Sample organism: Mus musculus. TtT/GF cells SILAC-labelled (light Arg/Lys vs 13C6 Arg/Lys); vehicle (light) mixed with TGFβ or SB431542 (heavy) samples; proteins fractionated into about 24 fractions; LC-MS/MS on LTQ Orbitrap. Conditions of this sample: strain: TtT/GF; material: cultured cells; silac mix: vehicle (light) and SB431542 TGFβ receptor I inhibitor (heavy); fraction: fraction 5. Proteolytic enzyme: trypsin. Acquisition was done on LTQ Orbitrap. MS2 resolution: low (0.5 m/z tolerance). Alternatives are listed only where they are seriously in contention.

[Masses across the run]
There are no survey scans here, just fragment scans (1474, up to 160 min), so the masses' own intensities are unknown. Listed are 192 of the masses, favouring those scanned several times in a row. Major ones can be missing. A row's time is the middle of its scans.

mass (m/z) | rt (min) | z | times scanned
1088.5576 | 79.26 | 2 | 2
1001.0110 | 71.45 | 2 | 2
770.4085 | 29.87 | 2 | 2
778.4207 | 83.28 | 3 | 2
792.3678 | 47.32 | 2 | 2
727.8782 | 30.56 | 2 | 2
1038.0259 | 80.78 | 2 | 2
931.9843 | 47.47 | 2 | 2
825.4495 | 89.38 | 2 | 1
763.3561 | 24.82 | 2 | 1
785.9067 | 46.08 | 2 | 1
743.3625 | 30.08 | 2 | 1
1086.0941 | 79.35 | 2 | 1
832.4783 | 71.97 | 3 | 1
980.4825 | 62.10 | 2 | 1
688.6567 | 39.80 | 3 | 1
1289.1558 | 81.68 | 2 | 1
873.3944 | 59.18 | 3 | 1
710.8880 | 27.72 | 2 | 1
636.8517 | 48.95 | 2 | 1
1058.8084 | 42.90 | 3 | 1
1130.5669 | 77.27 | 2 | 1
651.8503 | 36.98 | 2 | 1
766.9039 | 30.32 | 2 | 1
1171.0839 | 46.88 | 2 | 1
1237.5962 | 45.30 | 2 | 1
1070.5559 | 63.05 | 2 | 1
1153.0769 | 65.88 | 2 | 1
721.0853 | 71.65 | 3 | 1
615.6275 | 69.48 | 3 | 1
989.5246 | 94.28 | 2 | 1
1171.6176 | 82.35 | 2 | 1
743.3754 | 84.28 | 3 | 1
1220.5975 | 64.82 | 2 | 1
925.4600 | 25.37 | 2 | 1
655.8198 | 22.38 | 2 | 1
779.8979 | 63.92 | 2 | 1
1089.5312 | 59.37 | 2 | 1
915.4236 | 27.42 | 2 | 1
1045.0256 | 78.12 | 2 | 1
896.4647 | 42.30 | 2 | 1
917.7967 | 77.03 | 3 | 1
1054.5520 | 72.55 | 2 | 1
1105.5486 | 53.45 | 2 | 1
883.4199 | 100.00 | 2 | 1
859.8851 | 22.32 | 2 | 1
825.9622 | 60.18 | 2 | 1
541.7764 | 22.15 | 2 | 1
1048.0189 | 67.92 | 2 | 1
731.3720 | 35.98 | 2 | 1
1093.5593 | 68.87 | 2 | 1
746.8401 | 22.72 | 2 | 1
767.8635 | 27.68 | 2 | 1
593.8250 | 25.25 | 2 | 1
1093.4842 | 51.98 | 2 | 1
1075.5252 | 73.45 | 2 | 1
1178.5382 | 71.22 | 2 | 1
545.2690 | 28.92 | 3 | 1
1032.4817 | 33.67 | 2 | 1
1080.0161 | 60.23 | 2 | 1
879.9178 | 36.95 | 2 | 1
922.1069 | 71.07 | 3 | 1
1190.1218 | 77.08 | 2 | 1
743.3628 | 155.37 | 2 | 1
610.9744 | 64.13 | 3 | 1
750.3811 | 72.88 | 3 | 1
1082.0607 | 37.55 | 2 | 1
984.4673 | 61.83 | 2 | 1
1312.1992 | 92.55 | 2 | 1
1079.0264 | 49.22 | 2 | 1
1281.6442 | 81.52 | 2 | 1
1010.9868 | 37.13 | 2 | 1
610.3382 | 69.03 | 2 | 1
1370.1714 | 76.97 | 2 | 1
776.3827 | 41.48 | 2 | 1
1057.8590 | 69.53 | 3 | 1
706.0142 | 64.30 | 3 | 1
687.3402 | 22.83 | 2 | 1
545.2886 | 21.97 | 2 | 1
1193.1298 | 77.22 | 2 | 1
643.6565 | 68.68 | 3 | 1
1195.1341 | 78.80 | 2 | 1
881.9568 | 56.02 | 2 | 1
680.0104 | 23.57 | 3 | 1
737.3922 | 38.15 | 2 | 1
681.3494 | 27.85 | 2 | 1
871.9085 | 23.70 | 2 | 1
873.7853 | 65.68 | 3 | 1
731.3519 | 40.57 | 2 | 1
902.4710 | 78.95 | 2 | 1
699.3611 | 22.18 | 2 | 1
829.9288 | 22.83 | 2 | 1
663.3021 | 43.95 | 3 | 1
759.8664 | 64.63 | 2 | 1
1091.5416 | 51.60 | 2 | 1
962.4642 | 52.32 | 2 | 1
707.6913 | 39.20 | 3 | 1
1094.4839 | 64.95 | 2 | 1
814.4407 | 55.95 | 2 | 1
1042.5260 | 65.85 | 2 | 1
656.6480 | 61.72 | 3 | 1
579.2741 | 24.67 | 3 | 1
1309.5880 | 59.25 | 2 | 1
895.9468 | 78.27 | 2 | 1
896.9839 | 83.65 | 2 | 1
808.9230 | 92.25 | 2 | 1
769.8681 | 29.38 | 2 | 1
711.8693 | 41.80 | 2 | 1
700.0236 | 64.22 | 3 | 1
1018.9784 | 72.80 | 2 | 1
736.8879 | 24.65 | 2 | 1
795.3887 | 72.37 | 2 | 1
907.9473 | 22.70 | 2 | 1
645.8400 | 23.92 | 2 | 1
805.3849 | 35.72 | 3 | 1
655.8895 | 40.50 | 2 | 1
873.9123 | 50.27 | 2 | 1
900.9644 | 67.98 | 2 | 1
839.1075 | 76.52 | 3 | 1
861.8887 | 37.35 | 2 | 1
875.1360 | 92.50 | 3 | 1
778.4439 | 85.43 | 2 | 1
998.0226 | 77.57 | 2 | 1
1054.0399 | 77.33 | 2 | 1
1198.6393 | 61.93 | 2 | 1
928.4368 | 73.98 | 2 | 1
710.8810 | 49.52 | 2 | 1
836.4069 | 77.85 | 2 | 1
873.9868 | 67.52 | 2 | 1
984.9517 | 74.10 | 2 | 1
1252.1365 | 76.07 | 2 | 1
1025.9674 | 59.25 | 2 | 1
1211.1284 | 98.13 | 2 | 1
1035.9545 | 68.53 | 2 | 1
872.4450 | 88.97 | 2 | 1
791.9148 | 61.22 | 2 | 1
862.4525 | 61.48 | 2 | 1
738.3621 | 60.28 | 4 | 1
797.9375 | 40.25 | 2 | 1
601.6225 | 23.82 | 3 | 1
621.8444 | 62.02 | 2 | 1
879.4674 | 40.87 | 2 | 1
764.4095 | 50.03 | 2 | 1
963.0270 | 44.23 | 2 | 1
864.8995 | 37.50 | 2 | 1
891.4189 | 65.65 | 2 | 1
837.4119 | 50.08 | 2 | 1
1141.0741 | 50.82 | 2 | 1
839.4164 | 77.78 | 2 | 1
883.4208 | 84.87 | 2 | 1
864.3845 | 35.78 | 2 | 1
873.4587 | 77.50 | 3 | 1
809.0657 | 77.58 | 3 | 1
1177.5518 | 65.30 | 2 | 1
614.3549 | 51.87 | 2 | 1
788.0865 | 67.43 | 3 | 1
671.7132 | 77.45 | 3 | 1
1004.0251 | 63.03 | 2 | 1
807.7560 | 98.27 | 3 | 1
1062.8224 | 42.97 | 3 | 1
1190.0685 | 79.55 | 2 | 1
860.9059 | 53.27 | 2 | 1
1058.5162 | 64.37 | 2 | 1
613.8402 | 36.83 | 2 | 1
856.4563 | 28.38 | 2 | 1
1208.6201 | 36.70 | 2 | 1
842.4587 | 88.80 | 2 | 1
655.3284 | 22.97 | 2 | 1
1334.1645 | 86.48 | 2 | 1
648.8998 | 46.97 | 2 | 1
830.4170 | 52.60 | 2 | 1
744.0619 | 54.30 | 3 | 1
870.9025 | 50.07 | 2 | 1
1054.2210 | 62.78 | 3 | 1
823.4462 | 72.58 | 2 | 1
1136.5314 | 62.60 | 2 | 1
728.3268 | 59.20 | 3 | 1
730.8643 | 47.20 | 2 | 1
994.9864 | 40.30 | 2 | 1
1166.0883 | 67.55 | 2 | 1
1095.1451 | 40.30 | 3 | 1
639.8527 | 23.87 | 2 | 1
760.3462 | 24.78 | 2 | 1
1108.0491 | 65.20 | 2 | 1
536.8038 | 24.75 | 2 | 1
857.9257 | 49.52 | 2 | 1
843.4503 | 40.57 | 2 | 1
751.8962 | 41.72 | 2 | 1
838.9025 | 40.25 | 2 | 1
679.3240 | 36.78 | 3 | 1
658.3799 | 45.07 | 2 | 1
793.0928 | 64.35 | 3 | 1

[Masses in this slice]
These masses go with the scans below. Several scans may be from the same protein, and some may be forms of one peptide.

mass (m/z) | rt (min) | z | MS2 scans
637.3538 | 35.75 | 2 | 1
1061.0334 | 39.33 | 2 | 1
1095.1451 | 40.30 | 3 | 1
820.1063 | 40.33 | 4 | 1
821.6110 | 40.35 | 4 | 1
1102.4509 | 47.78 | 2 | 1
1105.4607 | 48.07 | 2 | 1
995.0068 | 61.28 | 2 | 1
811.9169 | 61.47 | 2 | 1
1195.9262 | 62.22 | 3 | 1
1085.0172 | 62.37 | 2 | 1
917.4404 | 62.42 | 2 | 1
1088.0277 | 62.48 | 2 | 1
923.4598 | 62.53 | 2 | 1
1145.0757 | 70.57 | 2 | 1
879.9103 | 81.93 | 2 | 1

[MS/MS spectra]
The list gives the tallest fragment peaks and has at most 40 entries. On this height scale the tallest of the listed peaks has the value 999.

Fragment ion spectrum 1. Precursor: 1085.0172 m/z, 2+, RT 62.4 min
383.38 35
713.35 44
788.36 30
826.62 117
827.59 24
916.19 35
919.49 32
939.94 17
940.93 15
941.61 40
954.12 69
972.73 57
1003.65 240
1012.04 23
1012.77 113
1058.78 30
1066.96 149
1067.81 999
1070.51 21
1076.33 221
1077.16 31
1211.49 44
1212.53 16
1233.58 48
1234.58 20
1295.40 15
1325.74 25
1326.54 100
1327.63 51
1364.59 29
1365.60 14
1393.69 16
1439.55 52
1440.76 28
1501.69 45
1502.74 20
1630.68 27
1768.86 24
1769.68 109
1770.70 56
Fragment assignments: 383.38: y3 +HVK | 713.35: y6 +SQD | 826.62: y7 +I | 941.61: y8 +D | 1070.51: y9 +E | 1233.58: y10 +Y | 1364.59: y11 +M | 1501.69: y12 +H | 1630.68: y13 +E | 916.19: y15²⁺ +TV | 972.73: y16²⁺ +L | 788.36: b7-NH3 | 919.49: b8-NH3 | 1211.49: b10-NH3 | 1325.74: b11-H2O | 1326.54: b11-NH3 | 1439.55: b12-NH3 | 1768.86: b15-H2O | 1769.68: b15-NH3 | 1076.33: p-H2O²⁺ | 827.59: y7 M+1 | 1212.53: b10-NH3 M+1 | 1234.58: y10 M+1 | 1327.63: b11-NH3 M+1 | 1365.60: y11 M+1 | 1502.74: y12 M+1 | 1770.70: b15-NH3 M+1
Proposed peptide: QPLTVEHMYEDISQDHVK 99%
From: Ubiquitin-like-conjugating enzyme ATG3 (Atg3, Q9CPX6)

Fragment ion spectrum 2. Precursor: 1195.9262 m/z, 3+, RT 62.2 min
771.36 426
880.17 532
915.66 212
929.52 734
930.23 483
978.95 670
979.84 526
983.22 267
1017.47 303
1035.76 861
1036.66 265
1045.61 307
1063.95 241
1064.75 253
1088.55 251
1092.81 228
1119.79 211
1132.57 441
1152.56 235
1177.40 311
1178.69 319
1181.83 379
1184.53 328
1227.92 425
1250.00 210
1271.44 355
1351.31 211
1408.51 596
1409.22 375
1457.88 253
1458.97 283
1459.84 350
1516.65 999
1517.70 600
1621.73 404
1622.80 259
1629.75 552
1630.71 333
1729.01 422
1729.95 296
Fragment assignments: 771.36: y7 | 1017.47: y9 +MD | 1088.55: y10 +A | 1459.84: y14 | 1516.65: y15 +G | 1629.75: y16 +L | 983.22: y19²⁺ +HVV | 1227.92: y23²⁺ | 1271.44: y24²⁺ +S | 1045.61: b10 | 1132.57: b11 +S | 1621.73: b15 | 880.17: b16²⁺ +H | 929.52: b17²⁺ +V | 978.95: b18²⁺ +V | 1035.76: b19²⁺ +L | 1063.95: b20²⁺ +G | 1092.81: b21²⁺ +G | 1250.00: b24²⁺ +GQE | 1408.51: b27²⁺ +AMD | 1457.88: b28²⁺ +V | 1517.70: y15 M+1 | 1622.80: b15 M+1 | 1630.71: y16 M+1
Proposed peptide: TER(+6.02)PVNSAALSPNYDHVVLGGGQEAMDVTTTSTR(+6.02) 90%
From: Eukaryotic translation initiation factor 3 subunit I (Eif3i, Q9QZD9)

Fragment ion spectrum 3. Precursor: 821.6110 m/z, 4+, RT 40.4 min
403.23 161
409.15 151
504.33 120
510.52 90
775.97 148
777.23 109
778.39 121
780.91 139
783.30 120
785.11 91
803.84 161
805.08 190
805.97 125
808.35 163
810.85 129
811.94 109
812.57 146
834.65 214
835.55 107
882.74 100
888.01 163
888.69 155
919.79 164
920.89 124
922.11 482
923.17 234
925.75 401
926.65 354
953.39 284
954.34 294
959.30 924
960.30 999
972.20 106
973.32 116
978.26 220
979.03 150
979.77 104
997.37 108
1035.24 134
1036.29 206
Fragment assignments: 409.15: y4 | 510.52: y5 +T | 783.30: y7 +C(+57.02)I | 922.11: b16²⁺ | 834.65: b23³⁺ | 888.01: b24³⁺ +C(+57.02) | 959.30: b26³⁺ +IT | 925.75: y9 or b25³⁺
Proposed peptide: AADAHVDAHYYEQNEQPTGTC(+57.02)AAC(+57.02)ITGGNR(+6.02) 90%
From: Adenosine kinase (Adk, P55264)

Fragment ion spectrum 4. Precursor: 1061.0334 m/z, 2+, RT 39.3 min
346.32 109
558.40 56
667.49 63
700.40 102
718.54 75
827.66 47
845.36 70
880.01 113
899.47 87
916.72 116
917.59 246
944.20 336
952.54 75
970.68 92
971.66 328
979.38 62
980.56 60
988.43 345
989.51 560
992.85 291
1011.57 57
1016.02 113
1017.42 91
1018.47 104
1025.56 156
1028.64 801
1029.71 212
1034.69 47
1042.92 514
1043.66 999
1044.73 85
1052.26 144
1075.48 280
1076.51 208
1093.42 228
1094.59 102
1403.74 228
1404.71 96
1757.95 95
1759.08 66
Fragment assignments: 1028.64: y9 | 1403.74: y12 +PYD | 1757.95: y15 +LLQ | 944.20: y16²⁺ +E | 992.85: y17²⁺ +P | 718.54: b6 | 1093.42: b9 +PYD | 952.54: b16²⁺ | 988.43: b17²⁺ +A | 1011.57: y9-NH3 | 346.32: b3-H2O | 700.40: b6-H2O | 1075.48: b9-H2O | 1052.26: p-H2O²⁺ | 1029.71: y9 M+1 | 1094.59: b9 M+1 | 1404.71: y12 M+1 | 1759.08: y15 M+1
Proposed peptide: HPELLQPYDPEKNEVNAK 90%
From: Cingulin-like protein 1 (Cgnl1, Q6AW69)

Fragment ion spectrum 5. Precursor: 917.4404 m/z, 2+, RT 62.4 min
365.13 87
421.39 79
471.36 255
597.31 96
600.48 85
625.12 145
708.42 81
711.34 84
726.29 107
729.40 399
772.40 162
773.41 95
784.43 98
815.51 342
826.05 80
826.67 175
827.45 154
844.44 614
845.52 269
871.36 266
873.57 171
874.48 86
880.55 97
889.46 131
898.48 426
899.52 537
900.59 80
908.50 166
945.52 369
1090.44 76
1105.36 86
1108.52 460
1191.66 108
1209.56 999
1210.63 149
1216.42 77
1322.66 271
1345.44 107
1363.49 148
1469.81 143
Fragment assignments: 471.36: y4 | 600.48: y5 +E | 729.40: y6 +E | 844.44: y7 +D | 945.52: y8 +T | 1108.52: y9 +Y | 1209.56: y10 +T | 1322.66: y11 +I | 1469.81: y12 +F | 815.51: y13²⁺ +C(+57.02) | 365.13: b3 +GFC(+57.02) | 625.12: b5 +FI | 726.29: b6 +T | 889.46: b7 +Y | 1105.36: b9 +TD | 1363.49: b11 +EE | 711.34: y6-H2O | 1090.44: y9-H2O | 1191.66: y10-H2O | 708.42: b6-H2O | 871.36: b7-H2O | 1216.42: b10-H2O | 1345.44: b11-H2O | 597.31: a5 | 908.50: p-H2O²⁺ | 845.52: y7 M+1 | 1210.63: y10 M+1
Proposed peptide: GFC(+57.02)FITYTDEEPVKK 99%
From: Heterogeneous nuclear ribonucleoprotein D-like (Hnrnpdl, Q9Z130)

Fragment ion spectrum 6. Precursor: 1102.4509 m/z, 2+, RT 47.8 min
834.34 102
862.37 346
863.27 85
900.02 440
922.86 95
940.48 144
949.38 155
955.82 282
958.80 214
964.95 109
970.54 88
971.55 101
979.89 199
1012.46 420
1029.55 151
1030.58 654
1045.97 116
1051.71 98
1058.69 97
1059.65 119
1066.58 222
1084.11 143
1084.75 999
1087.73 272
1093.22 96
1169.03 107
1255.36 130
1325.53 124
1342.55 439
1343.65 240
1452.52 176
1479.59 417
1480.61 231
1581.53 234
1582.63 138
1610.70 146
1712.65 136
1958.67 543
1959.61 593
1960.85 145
Fragment assignments: 1255.36: y10 | 1342.55: y11 +S | 1479.59: y12 +H | 1610.70: y13 +M | 900.02: y15²⁺ +GM | 1045.97: y17²⁺ +YE | 862.37: b7 | 949.38: b8 +S | 1452.52: b12 | 1581.53: b13 +E | 1712.65: b14 +M | 1958.67: b16 +MD | 979.89: b16²⁺ | 1029.55: b17²⁺ +V | 1325.53: y11-NH3 | 834.34: a7 | 863.27: b7 M+1 | 1343.65: y11 M+1 | 1480.61: y12 M+1 | 1582.63: b13 M+1 | 1959.61: b16 M+1
Proposed peptide: IYEGMMHSSC(+57.02)QQEMMDVK 99%
From: Acyl-protein thioesterase 1 (Lypla1, P97823)

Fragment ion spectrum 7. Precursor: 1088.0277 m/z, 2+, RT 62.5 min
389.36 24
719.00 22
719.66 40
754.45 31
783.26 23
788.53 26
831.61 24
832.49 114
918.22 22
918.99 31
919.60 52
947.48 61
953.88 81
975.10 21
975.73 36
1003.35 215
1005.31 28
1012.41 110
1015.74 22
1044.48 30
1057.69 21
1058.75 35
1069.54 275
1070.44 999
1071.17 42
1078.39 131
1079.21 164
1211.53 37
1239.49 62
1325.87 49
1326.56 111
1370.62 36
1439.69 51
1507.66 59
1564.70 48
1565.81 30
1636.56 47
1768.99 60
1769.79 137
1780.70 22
Relative to scan 1, this peptide measures about 6.02 Da heavier. Moved by the same mass: that scan's y3 to 389.36, y7 to 832.49, y8 to 947.48, y10 to 1239.49, y11 to 1370.62.
Fragment assignments: 389.36: y3 +HVK(+6.02) | 832.49: y7 | 947.48: y8 +D | 1239.49: y10 +YE | 1370.62: y11 +M | 1507.66: y12 +H | 754.45: y12²⁺ | 918.99: y15²⁺ +TVE | 975.73: y16²⁺ +L | 1012.41: b17²⁺ | 788.53: b7-NH3 | 1211.53: b10-NH3 | 1326.56: b11-NH3 | 1439.69: b12-NH3 | 1769.79: b15-NH3 | 953.88: b16-NH3²⁺ or b16-H2O²⁺ | 1079.21: p-H2O²⁺
Proposed peptide: QPLTVEHMYEDISQDHVK(+6.02) 99%
From: Ubiquitin-like-conjugating enzyme ATG3 (Atg3, Q9CPX6)

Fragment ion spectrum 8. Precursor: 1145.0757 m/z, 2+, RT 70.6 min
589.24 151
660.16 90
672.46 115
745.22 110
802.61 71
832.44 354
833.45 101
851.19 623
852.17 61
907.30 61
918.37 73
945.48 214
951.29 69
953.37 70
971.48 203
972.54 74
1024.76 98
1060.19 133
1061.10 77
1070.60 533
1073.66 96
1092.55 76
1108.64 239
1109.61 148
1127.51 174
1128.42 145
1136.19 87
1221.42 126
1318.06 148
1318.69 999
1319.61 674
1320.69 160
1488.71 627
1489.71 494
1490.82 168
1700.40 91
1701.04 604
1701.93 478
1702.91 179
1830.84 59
Fragment assignments: 672.46: y5 | 832.44: y6 +C(+57.02) | 945.48: y7 +I | 1108.64: y8 +Y | 1221.42: y9 +I | 1318.69: y10 +P | 660.16: y10²⁺ | 1488.71: y12 +GL | 745.22: y12²⁺ | 802.61: y13²⁺ +D | 1701.04: y14 +P | 851.19: y14²⁺ | 951.29: y16²⁺ +AE | 1024.76: y17²⁺ +F | 1060.19: y18²⁺ +A | 589.24: b6 | 971.48: b10 | 953.37: b10-H2O | 1136.19: p-H2O²⁺ | 833.45: y6 M+1 | 972.54: b10 M+1 | 1109.61: y8 M+1 | 1319.61: y10 M+1 | 1489.71: y12 M+1 | 1701.93: y14 M+1
Proposed peptide: AVAFAEPDGLPIYIC(+57.02)HQEPR(+6.02) 99%
From: Calcitonin receptor (Calcr, Q60755)

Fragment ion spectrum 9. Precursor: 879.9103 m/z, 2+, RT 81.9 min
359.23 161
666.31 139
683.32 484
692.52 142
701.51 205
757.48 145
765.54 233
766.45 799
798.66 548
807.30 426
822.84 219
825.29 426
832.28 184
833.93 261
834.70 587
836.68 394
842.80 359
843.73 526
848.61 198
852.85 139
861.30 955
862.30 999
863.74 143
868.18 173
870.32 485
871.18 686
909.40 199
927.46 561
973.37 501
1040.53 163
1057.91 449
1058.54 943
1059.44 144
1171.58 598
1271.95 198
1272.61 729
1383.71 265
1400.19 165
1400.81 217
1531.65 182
Fragment assignments: 683.32: y5 | 798.66: y6 +D | 927.46: y7 +E | 1058.54: y8 +M | 1171.58: y9 +L | 1272.61: y10 +T | 1400.81: y11 +Q | 1531.65: y12 +M | 766.45: y12²⁺ | 822.84: y13²⁺ +L | 359.23: b3 +NLM | 701.51: b6 +QTL | 832.28: b7 +M | 666.31: y5-NH3 | 909.40: y7-H2O | 1040.53: y8-H2O | 1383.71: y11-NH3 | 757.48: y12-H2O²⁺ | 871.18: p-H2O²⁺ | 1059.44: y8 M+1
Proposed peptide: NLMQTLMEDYETHK(+6.02) 99%
From: PALM2-AKAP2 fusion protein (Pakap, O54931)

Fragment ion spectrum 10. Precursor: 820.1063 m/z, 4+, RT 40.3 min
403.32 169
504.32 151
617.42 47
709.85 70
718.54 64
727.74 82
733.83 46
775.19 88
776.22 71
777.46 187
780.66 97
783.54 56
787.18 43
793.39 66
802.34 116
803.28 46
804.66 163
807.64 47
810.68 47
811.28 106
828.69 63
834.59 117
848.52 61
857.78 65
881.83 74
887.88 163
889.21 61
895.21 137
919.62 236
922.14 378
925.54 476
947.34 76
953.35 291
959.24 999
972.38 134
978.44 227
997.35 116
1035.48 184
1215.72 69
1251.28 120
Compared with scan 3, this peptide measures about 6.02 Da lighter. Shared peaks include that scan's b16²⁺, b23³⁺ and b24³⁺. Shifted by that mass: scan 3's y4 to 403.32, y5 to 504.32, y7 to 777.46.
Fragment assignments: 403.32: y4 | 504.32: y5 +T | 617.42: y6 +I | 777.46: y7 +C(+57.02) | 848.52: y8 +A | 919.62: y9 +A | 718.54: y14²⁺ | 793.39: b14²⁺ | 922.14: b16²⁺ +EQ | 787.18: b21³⁺ | 1215.72: b22²⁺ +A | 1251.28: b23²⁺ +A | 834.59: b23³⁺ | 887.88: b24³⁺ +C(+57.02) | 925.54: b25³⁺ +I | 997.35: b28³⁺ +TGG | 1035.48: b29³⁺ +N | 895.21: y17-H2O²⁺ | 959.24: b26³⁺ or y18-H2O²⁺
Proposed peptide: AADAHVDAHYYEQNEQPTGTC(+57.02)AAC(+57.02)ITGGNR 90%
From: Adenosine kinase (Adk, P55264)

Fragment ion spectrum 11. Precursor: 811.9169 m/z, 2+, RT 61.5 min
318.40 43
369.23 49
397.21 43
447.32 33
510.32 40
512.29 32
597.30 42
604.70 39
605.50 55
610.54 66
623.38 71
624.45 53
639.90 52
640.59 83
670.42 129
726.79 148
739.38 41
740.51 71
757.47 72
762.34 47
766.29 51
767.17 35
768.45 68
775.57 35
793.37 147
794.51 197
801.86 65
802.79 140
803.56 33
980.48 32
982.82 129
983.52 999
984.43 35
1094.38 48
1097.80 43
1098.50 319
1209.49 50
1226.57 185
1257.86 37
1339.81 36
Fragment assignments: 318.40: y2 +HR(+6.02) | 447.32: y3 +E | 610.54: y4 +Y | 757.47: y5 +F | 983.52: y7 +PE | 1098.50: y8 +D | 1226.57: y9 +Q | 1339.81: y10 +L | 670.42: y10²⁺ | 726.79: y11²⁺ +L | 762.34: y12²⁺ +A | 397.21: b4 | 640.59: b6 +QD | 739.38: y5-H2O | 740.51: y5-NH3 | 1209.49: y9-NH3 | 623.38: b6-NH3 | 369.23: a4 | 802.79: p-H2O²⁺ | 984.43: y7 M+1
Proposed peptide: VALLQDPEFYEHR(+6.02) 99%
From: Bifunctional 3'-phosphoadenosine 5'-phosphosulfate synthase 2 (Papss2, O88428)

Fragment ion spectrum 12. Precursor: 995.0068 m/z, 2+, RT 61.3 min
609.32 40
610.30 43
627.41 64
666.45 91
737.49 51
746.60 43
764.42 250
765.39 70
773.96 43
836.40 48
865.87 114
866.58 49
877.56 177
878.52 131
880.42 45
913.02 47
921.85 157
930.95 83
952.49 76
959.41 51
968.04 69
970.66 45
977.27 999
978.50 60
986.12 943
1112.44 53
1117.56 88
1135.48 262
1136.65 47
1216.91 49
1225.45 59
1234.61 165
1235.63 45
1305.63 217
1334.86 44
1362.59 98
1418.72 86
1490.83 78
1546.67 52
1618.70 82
Fragment assignments: 627.41: y5 | 764.42: y6 +H | 877.56: y7 +L | 1135.48: y9 +EE | 1234.61: y10 +V | 1305.63: y11 +A | 1418.72: y12 +L | 1546.67: y13 +Q | 773.96: y13²⁺ | 865.87: y15²⁺ +AI | 930.95: y16²⁺ +E | 1112.44: b10 | 1225.45: b11 +L | 1362.59: b12 +H | 1490.83: b13 +Q | 1618.70: b14 +Q | 609.32: y5-H2O | 610.30: y5-NH3 | 1117.56: y9-H2O | 666.45: b6-H2O | 737.49: b7-H2O | 836.40: b8-H2O | 986.12: p-H2O²⁺ | 765.39: y6 M+1 | 1136.65: y9 M+1 | 1235.63: y10 M+1
Proposed peptide: EEAIQLAVEELHQQHSK 99%
From: Golgb1 protein (Golgb1, B2RWW2)

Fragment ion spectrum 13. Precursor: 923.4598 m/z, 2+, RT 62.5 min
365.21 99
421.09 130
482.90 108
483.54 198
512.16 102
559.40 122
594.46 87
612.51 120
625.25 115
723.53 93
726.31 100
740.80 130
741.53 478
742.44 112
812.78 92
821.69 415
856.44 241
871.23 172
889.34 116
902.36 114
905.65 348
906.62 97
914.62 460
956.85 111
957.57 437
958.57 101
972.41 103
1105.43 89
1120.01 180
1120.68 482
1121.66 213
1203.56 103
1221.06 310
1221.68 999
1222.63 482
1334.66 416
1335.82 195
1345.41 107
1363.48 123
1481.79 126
Against scan 5, this peptide measures about 12.04 Da heavier. Recurring here: that scan's b3, b5, b6, b7, b9 and b11. Moved by the same mass: that scan's y4 to 483.54, y5 to 612.51, y6 to 741.53, y7 to 856.44, y8 to 957.57.
Fragment assignments: 483.54: y4 | 612.51: y5 +E | 741.53: y6 +E | 856.44: y7 +D | 957.57: y8 +T | 1120.68: y9 +Y | 1221.68: y10 +T | 1334.66: y11 +I | 1481.79: y12 +F | 821.69: y13²⁺ +C(+57.02) | 365.21: b3 +GFC(+57.02) | 512.16: b4 +F | 625.25: b5 +I | 726.31: b6 +T | 889.34: b7 +Y | 1105.43: b9 +TD | 1363.48: b11 +EE | 594.46: y5-H2O | 723.53: y6-H2O | 1203.56: y10-H2O | 972.41: b8-H2O | 1345.41: b11-H2O | 914.62: p-H2O²⁺ | 742.44: y6 M+1 | 958.57: y8 M+1 | 1121.66: y9 M+1 | 1222.63: y10 M+1 | 1335.82: y11 M+1
Proposed peptide: GFC(+57.02)FITYTDEEPVK(+6.02)K(+6.02) 99%
From: Heterogeneous nuclear ribonucleoprotein D-like (Hnrnpdl, Q9Z130)

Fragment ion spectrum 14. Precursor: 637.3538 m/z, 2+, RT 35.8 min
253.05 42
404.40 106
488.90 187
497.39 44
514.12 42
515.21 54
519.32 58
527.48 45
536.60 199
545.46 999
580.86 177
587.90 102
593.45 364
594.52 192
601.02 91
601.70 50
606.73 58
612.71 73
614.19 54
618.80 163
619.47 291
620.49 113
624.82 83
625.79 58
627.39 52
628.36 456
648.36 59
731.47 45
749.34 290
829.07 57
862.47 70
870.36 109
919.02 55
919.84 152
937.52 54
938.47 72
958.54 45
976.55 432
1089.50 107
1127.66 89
Fragment assignments: 404.40: y3 +KEK | 519.32: y4 +D | 648.36: y5 +E | 749.34: y6 +T | 862.47: y7 +L | 976.55: y9 +GG | 488.90: y9²⁺ | 1089.50: y10 +L | 545.46: y10²⁺ | 580.86: y11²⁺ +A | 870.36: b9 | 1127.66: b11 +KE | 731.47: y6-H2O | 958.54: y9-H2O | 536.60: y10-H2O²⁺ | 497.39: a6 | 628.36: p-H2O²⁺
Proposed peptide: LALGGLTEDKEK 99%
From: Golgb1 protein (Golgb1, B2RWW2)

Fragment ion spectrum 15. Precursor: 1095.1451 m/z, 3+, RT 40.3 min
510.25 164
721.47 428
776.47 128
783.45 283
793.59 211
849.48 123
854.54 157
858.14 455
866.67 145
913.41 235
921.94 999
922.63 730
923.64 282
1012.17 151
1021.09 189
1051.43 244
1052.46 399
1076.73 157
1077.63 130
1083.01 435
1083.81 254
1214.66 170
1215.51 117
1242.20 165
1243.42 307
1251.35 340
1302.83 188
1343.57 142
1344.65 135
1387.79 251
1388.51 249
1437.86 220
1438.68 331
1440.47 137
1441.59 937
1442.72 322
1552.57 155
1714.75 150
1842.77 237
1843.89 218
The same neutral mass as scan 3, in a different charge state and at about the same time. Recurring here: that scan's b16²⁺, y5 and y7.
Fragment assignments: 510.25: y5 | 783.45: y7 +C(+57.02)I | 854.54: y8 +A | 1243.42: y12 | 1441.59: y14 +PT | 721.47: y14²⁺ | 1302.83: y23²⁺ | 1051.43: b10 | 1214.66: b11 +Y | 1343.57: b12 +E | 793.59: b14²⁺ +QN | 1714.75: b15 +E | 858.14: b15²⁺ | 1842.77: b16 +Q | 921.94: b16²⁺ | 1021.09: b18²⁺ +PT | 1251.35: b23²⁺ | 1387.79: b25²⁺ +C(+57.02)I | 1437.86: b26²⁺ +T | 776.47: y15-H2O²⁺ | 1012.17: b18-H2O²⁺ | 1242.20: b23-H2O²⁺ | 1552.57: b29²⁺ or y15-NH3 | 1442.72: y14 M+1 | 1843.89: b16 M+1
Proposed peptide: AADAHVDAHYYEQNEQPTGTC(+57.02)AAC(+57.02)ITGGNR(+6.02) 90%
From: Adenosine kinase (Adk, P55264)

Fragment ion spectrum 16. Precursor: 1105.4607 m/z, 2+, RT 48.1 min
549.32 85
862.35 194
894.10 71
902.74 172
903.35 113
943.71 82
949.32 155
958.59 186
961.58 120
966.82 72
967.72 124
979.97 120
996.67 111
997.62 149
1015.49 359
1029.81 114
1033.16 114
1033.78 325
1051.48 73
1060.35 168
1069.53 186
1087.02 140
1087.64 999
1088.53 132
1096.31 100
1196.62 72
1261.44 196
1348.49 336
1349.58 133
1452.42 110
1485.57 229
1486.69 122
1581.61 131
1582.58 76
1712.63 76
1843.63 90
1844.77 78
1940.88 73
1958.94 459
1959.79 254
Against scan 6, the neutral mass is about 6.02 Da heavier. Shared peaks include scan 6's b7, b8, b12, b13, b14, b16²⁺ and b17²⁺. Moved by the same mass, divided by the ion's charge: that scan's y10 to 1261.44, y11 to 1348.49, y12 to 1485.57, y15²⁺ to 902.74.
Fragment assignments: 1261.44: y10 | 1348.49: y11 +S | 1485.57: y12 +H | 902.74: y15²⁺ +GMM | 967.72: y16²⁺ +E | 862.35: b7 | 949.32: b8 +S | 1452.42: b12 | 1581.61: b13 +E | 1712.63: b14 +M | 1843.63: b15 +M | 979.97: b16²⁺ +D | 1029.81: b17²⁺ +V | 894.10: y15-H2O²⁺ | 958.59: y16-H2O²⁺ | 1096.31: p-H2O²⁺ | 1349.58: y11 M+1 | 1486.69: y12 M+1 | 1582.58: b13 M+1 | 1844.77: b15 M+1
Proposed peptide: IYEGMMHSSC(+57.02)QQEMMDVK(+6.02) 99%
From: Acyl-protein thioesterase 1 (Lypla1, P97823)

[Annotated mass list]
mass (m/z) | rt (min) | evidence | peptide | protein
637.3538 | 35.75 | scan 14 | LALGGLTEDKEK | Golgb1
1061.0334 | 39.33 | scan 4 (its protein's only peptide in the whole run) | HPELLQPYDPEKNEVNAK | Cgnl1 (rests on one peptide)
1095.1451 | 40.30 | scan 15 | AADAHVDAHYYEQNEQPTGTC(+57.02)AAC(+57.02)ITGGNR(+6.02) | Adk
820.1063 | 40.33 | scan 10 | AADAHVDAHYYEQNEQPTGTC(+57.02)AAC(+57.02)ITGGNR | Adk
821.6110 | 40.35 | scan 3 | AADAHVDAHYYEQNEQPTGTC(+57.02)AAC(+57.02)ITGGNR(+6.02) | Adk
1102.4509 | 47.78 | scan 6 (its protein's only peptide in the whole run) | IYEGMMHSSC(+57.02)QQEMMDVK | Lypla1 (rests on one peptide)
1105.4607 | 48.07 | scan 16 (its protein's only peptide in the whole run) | IYEGMMHSSC(+57.02)QQEMMDVK(+6.02) | Lypla1 (rests on one peptide)
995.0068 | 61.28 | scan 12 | EEAIQLAVEELHQQHSK | Golgb1
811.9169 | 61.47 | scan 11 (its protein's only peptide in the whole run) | VALLQDPEFYEHR(+6.02) | Papss2 (rests on one peptide)
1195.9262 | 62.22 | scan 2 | TER(+6.02)PVNSAALSPNYDHVVLGGGQEAMDVTTTSTR(+6.02) | Eif3i
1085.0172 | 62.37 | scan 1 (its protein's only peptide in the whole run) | QPLTVEHMYEDISQDHVK | Atg3 (rests on one peptide)
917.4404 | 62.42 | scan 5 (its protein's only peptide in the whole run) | GFC(+57.02)FITYTDEEPVKK | Hnrnpdl (rests on one peptide)
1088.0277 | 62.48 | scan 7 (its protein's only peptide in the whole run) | QPLTVEHMYEDISQDHVK(+6.02) | Atg3 (rests on one peptide)
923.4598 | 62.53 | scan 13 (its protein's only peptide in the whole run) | GFC(+57.02)FITYTDEEPVK(+6.02)K(+6.02) | Hnrnpdl (rests on one peptide)
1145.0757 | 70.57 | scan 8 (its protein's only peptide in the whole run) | AVAFAEPDGLPIYIC(+57.02)HQEPR(+6.02) | Calcr (rests on one peptide)
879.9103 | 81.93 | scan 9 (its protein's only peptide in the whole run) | NLMQTLMEDYETHK(+6.02) | Pakap (rests on one peptide)

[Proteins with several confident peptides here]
- Scans 12 and 14: 2 peptides of Golgb1 protein (Golgb1, B2RWW2). These scans cover residues 1563-1574 and 2380-2396 of its 3238 residues.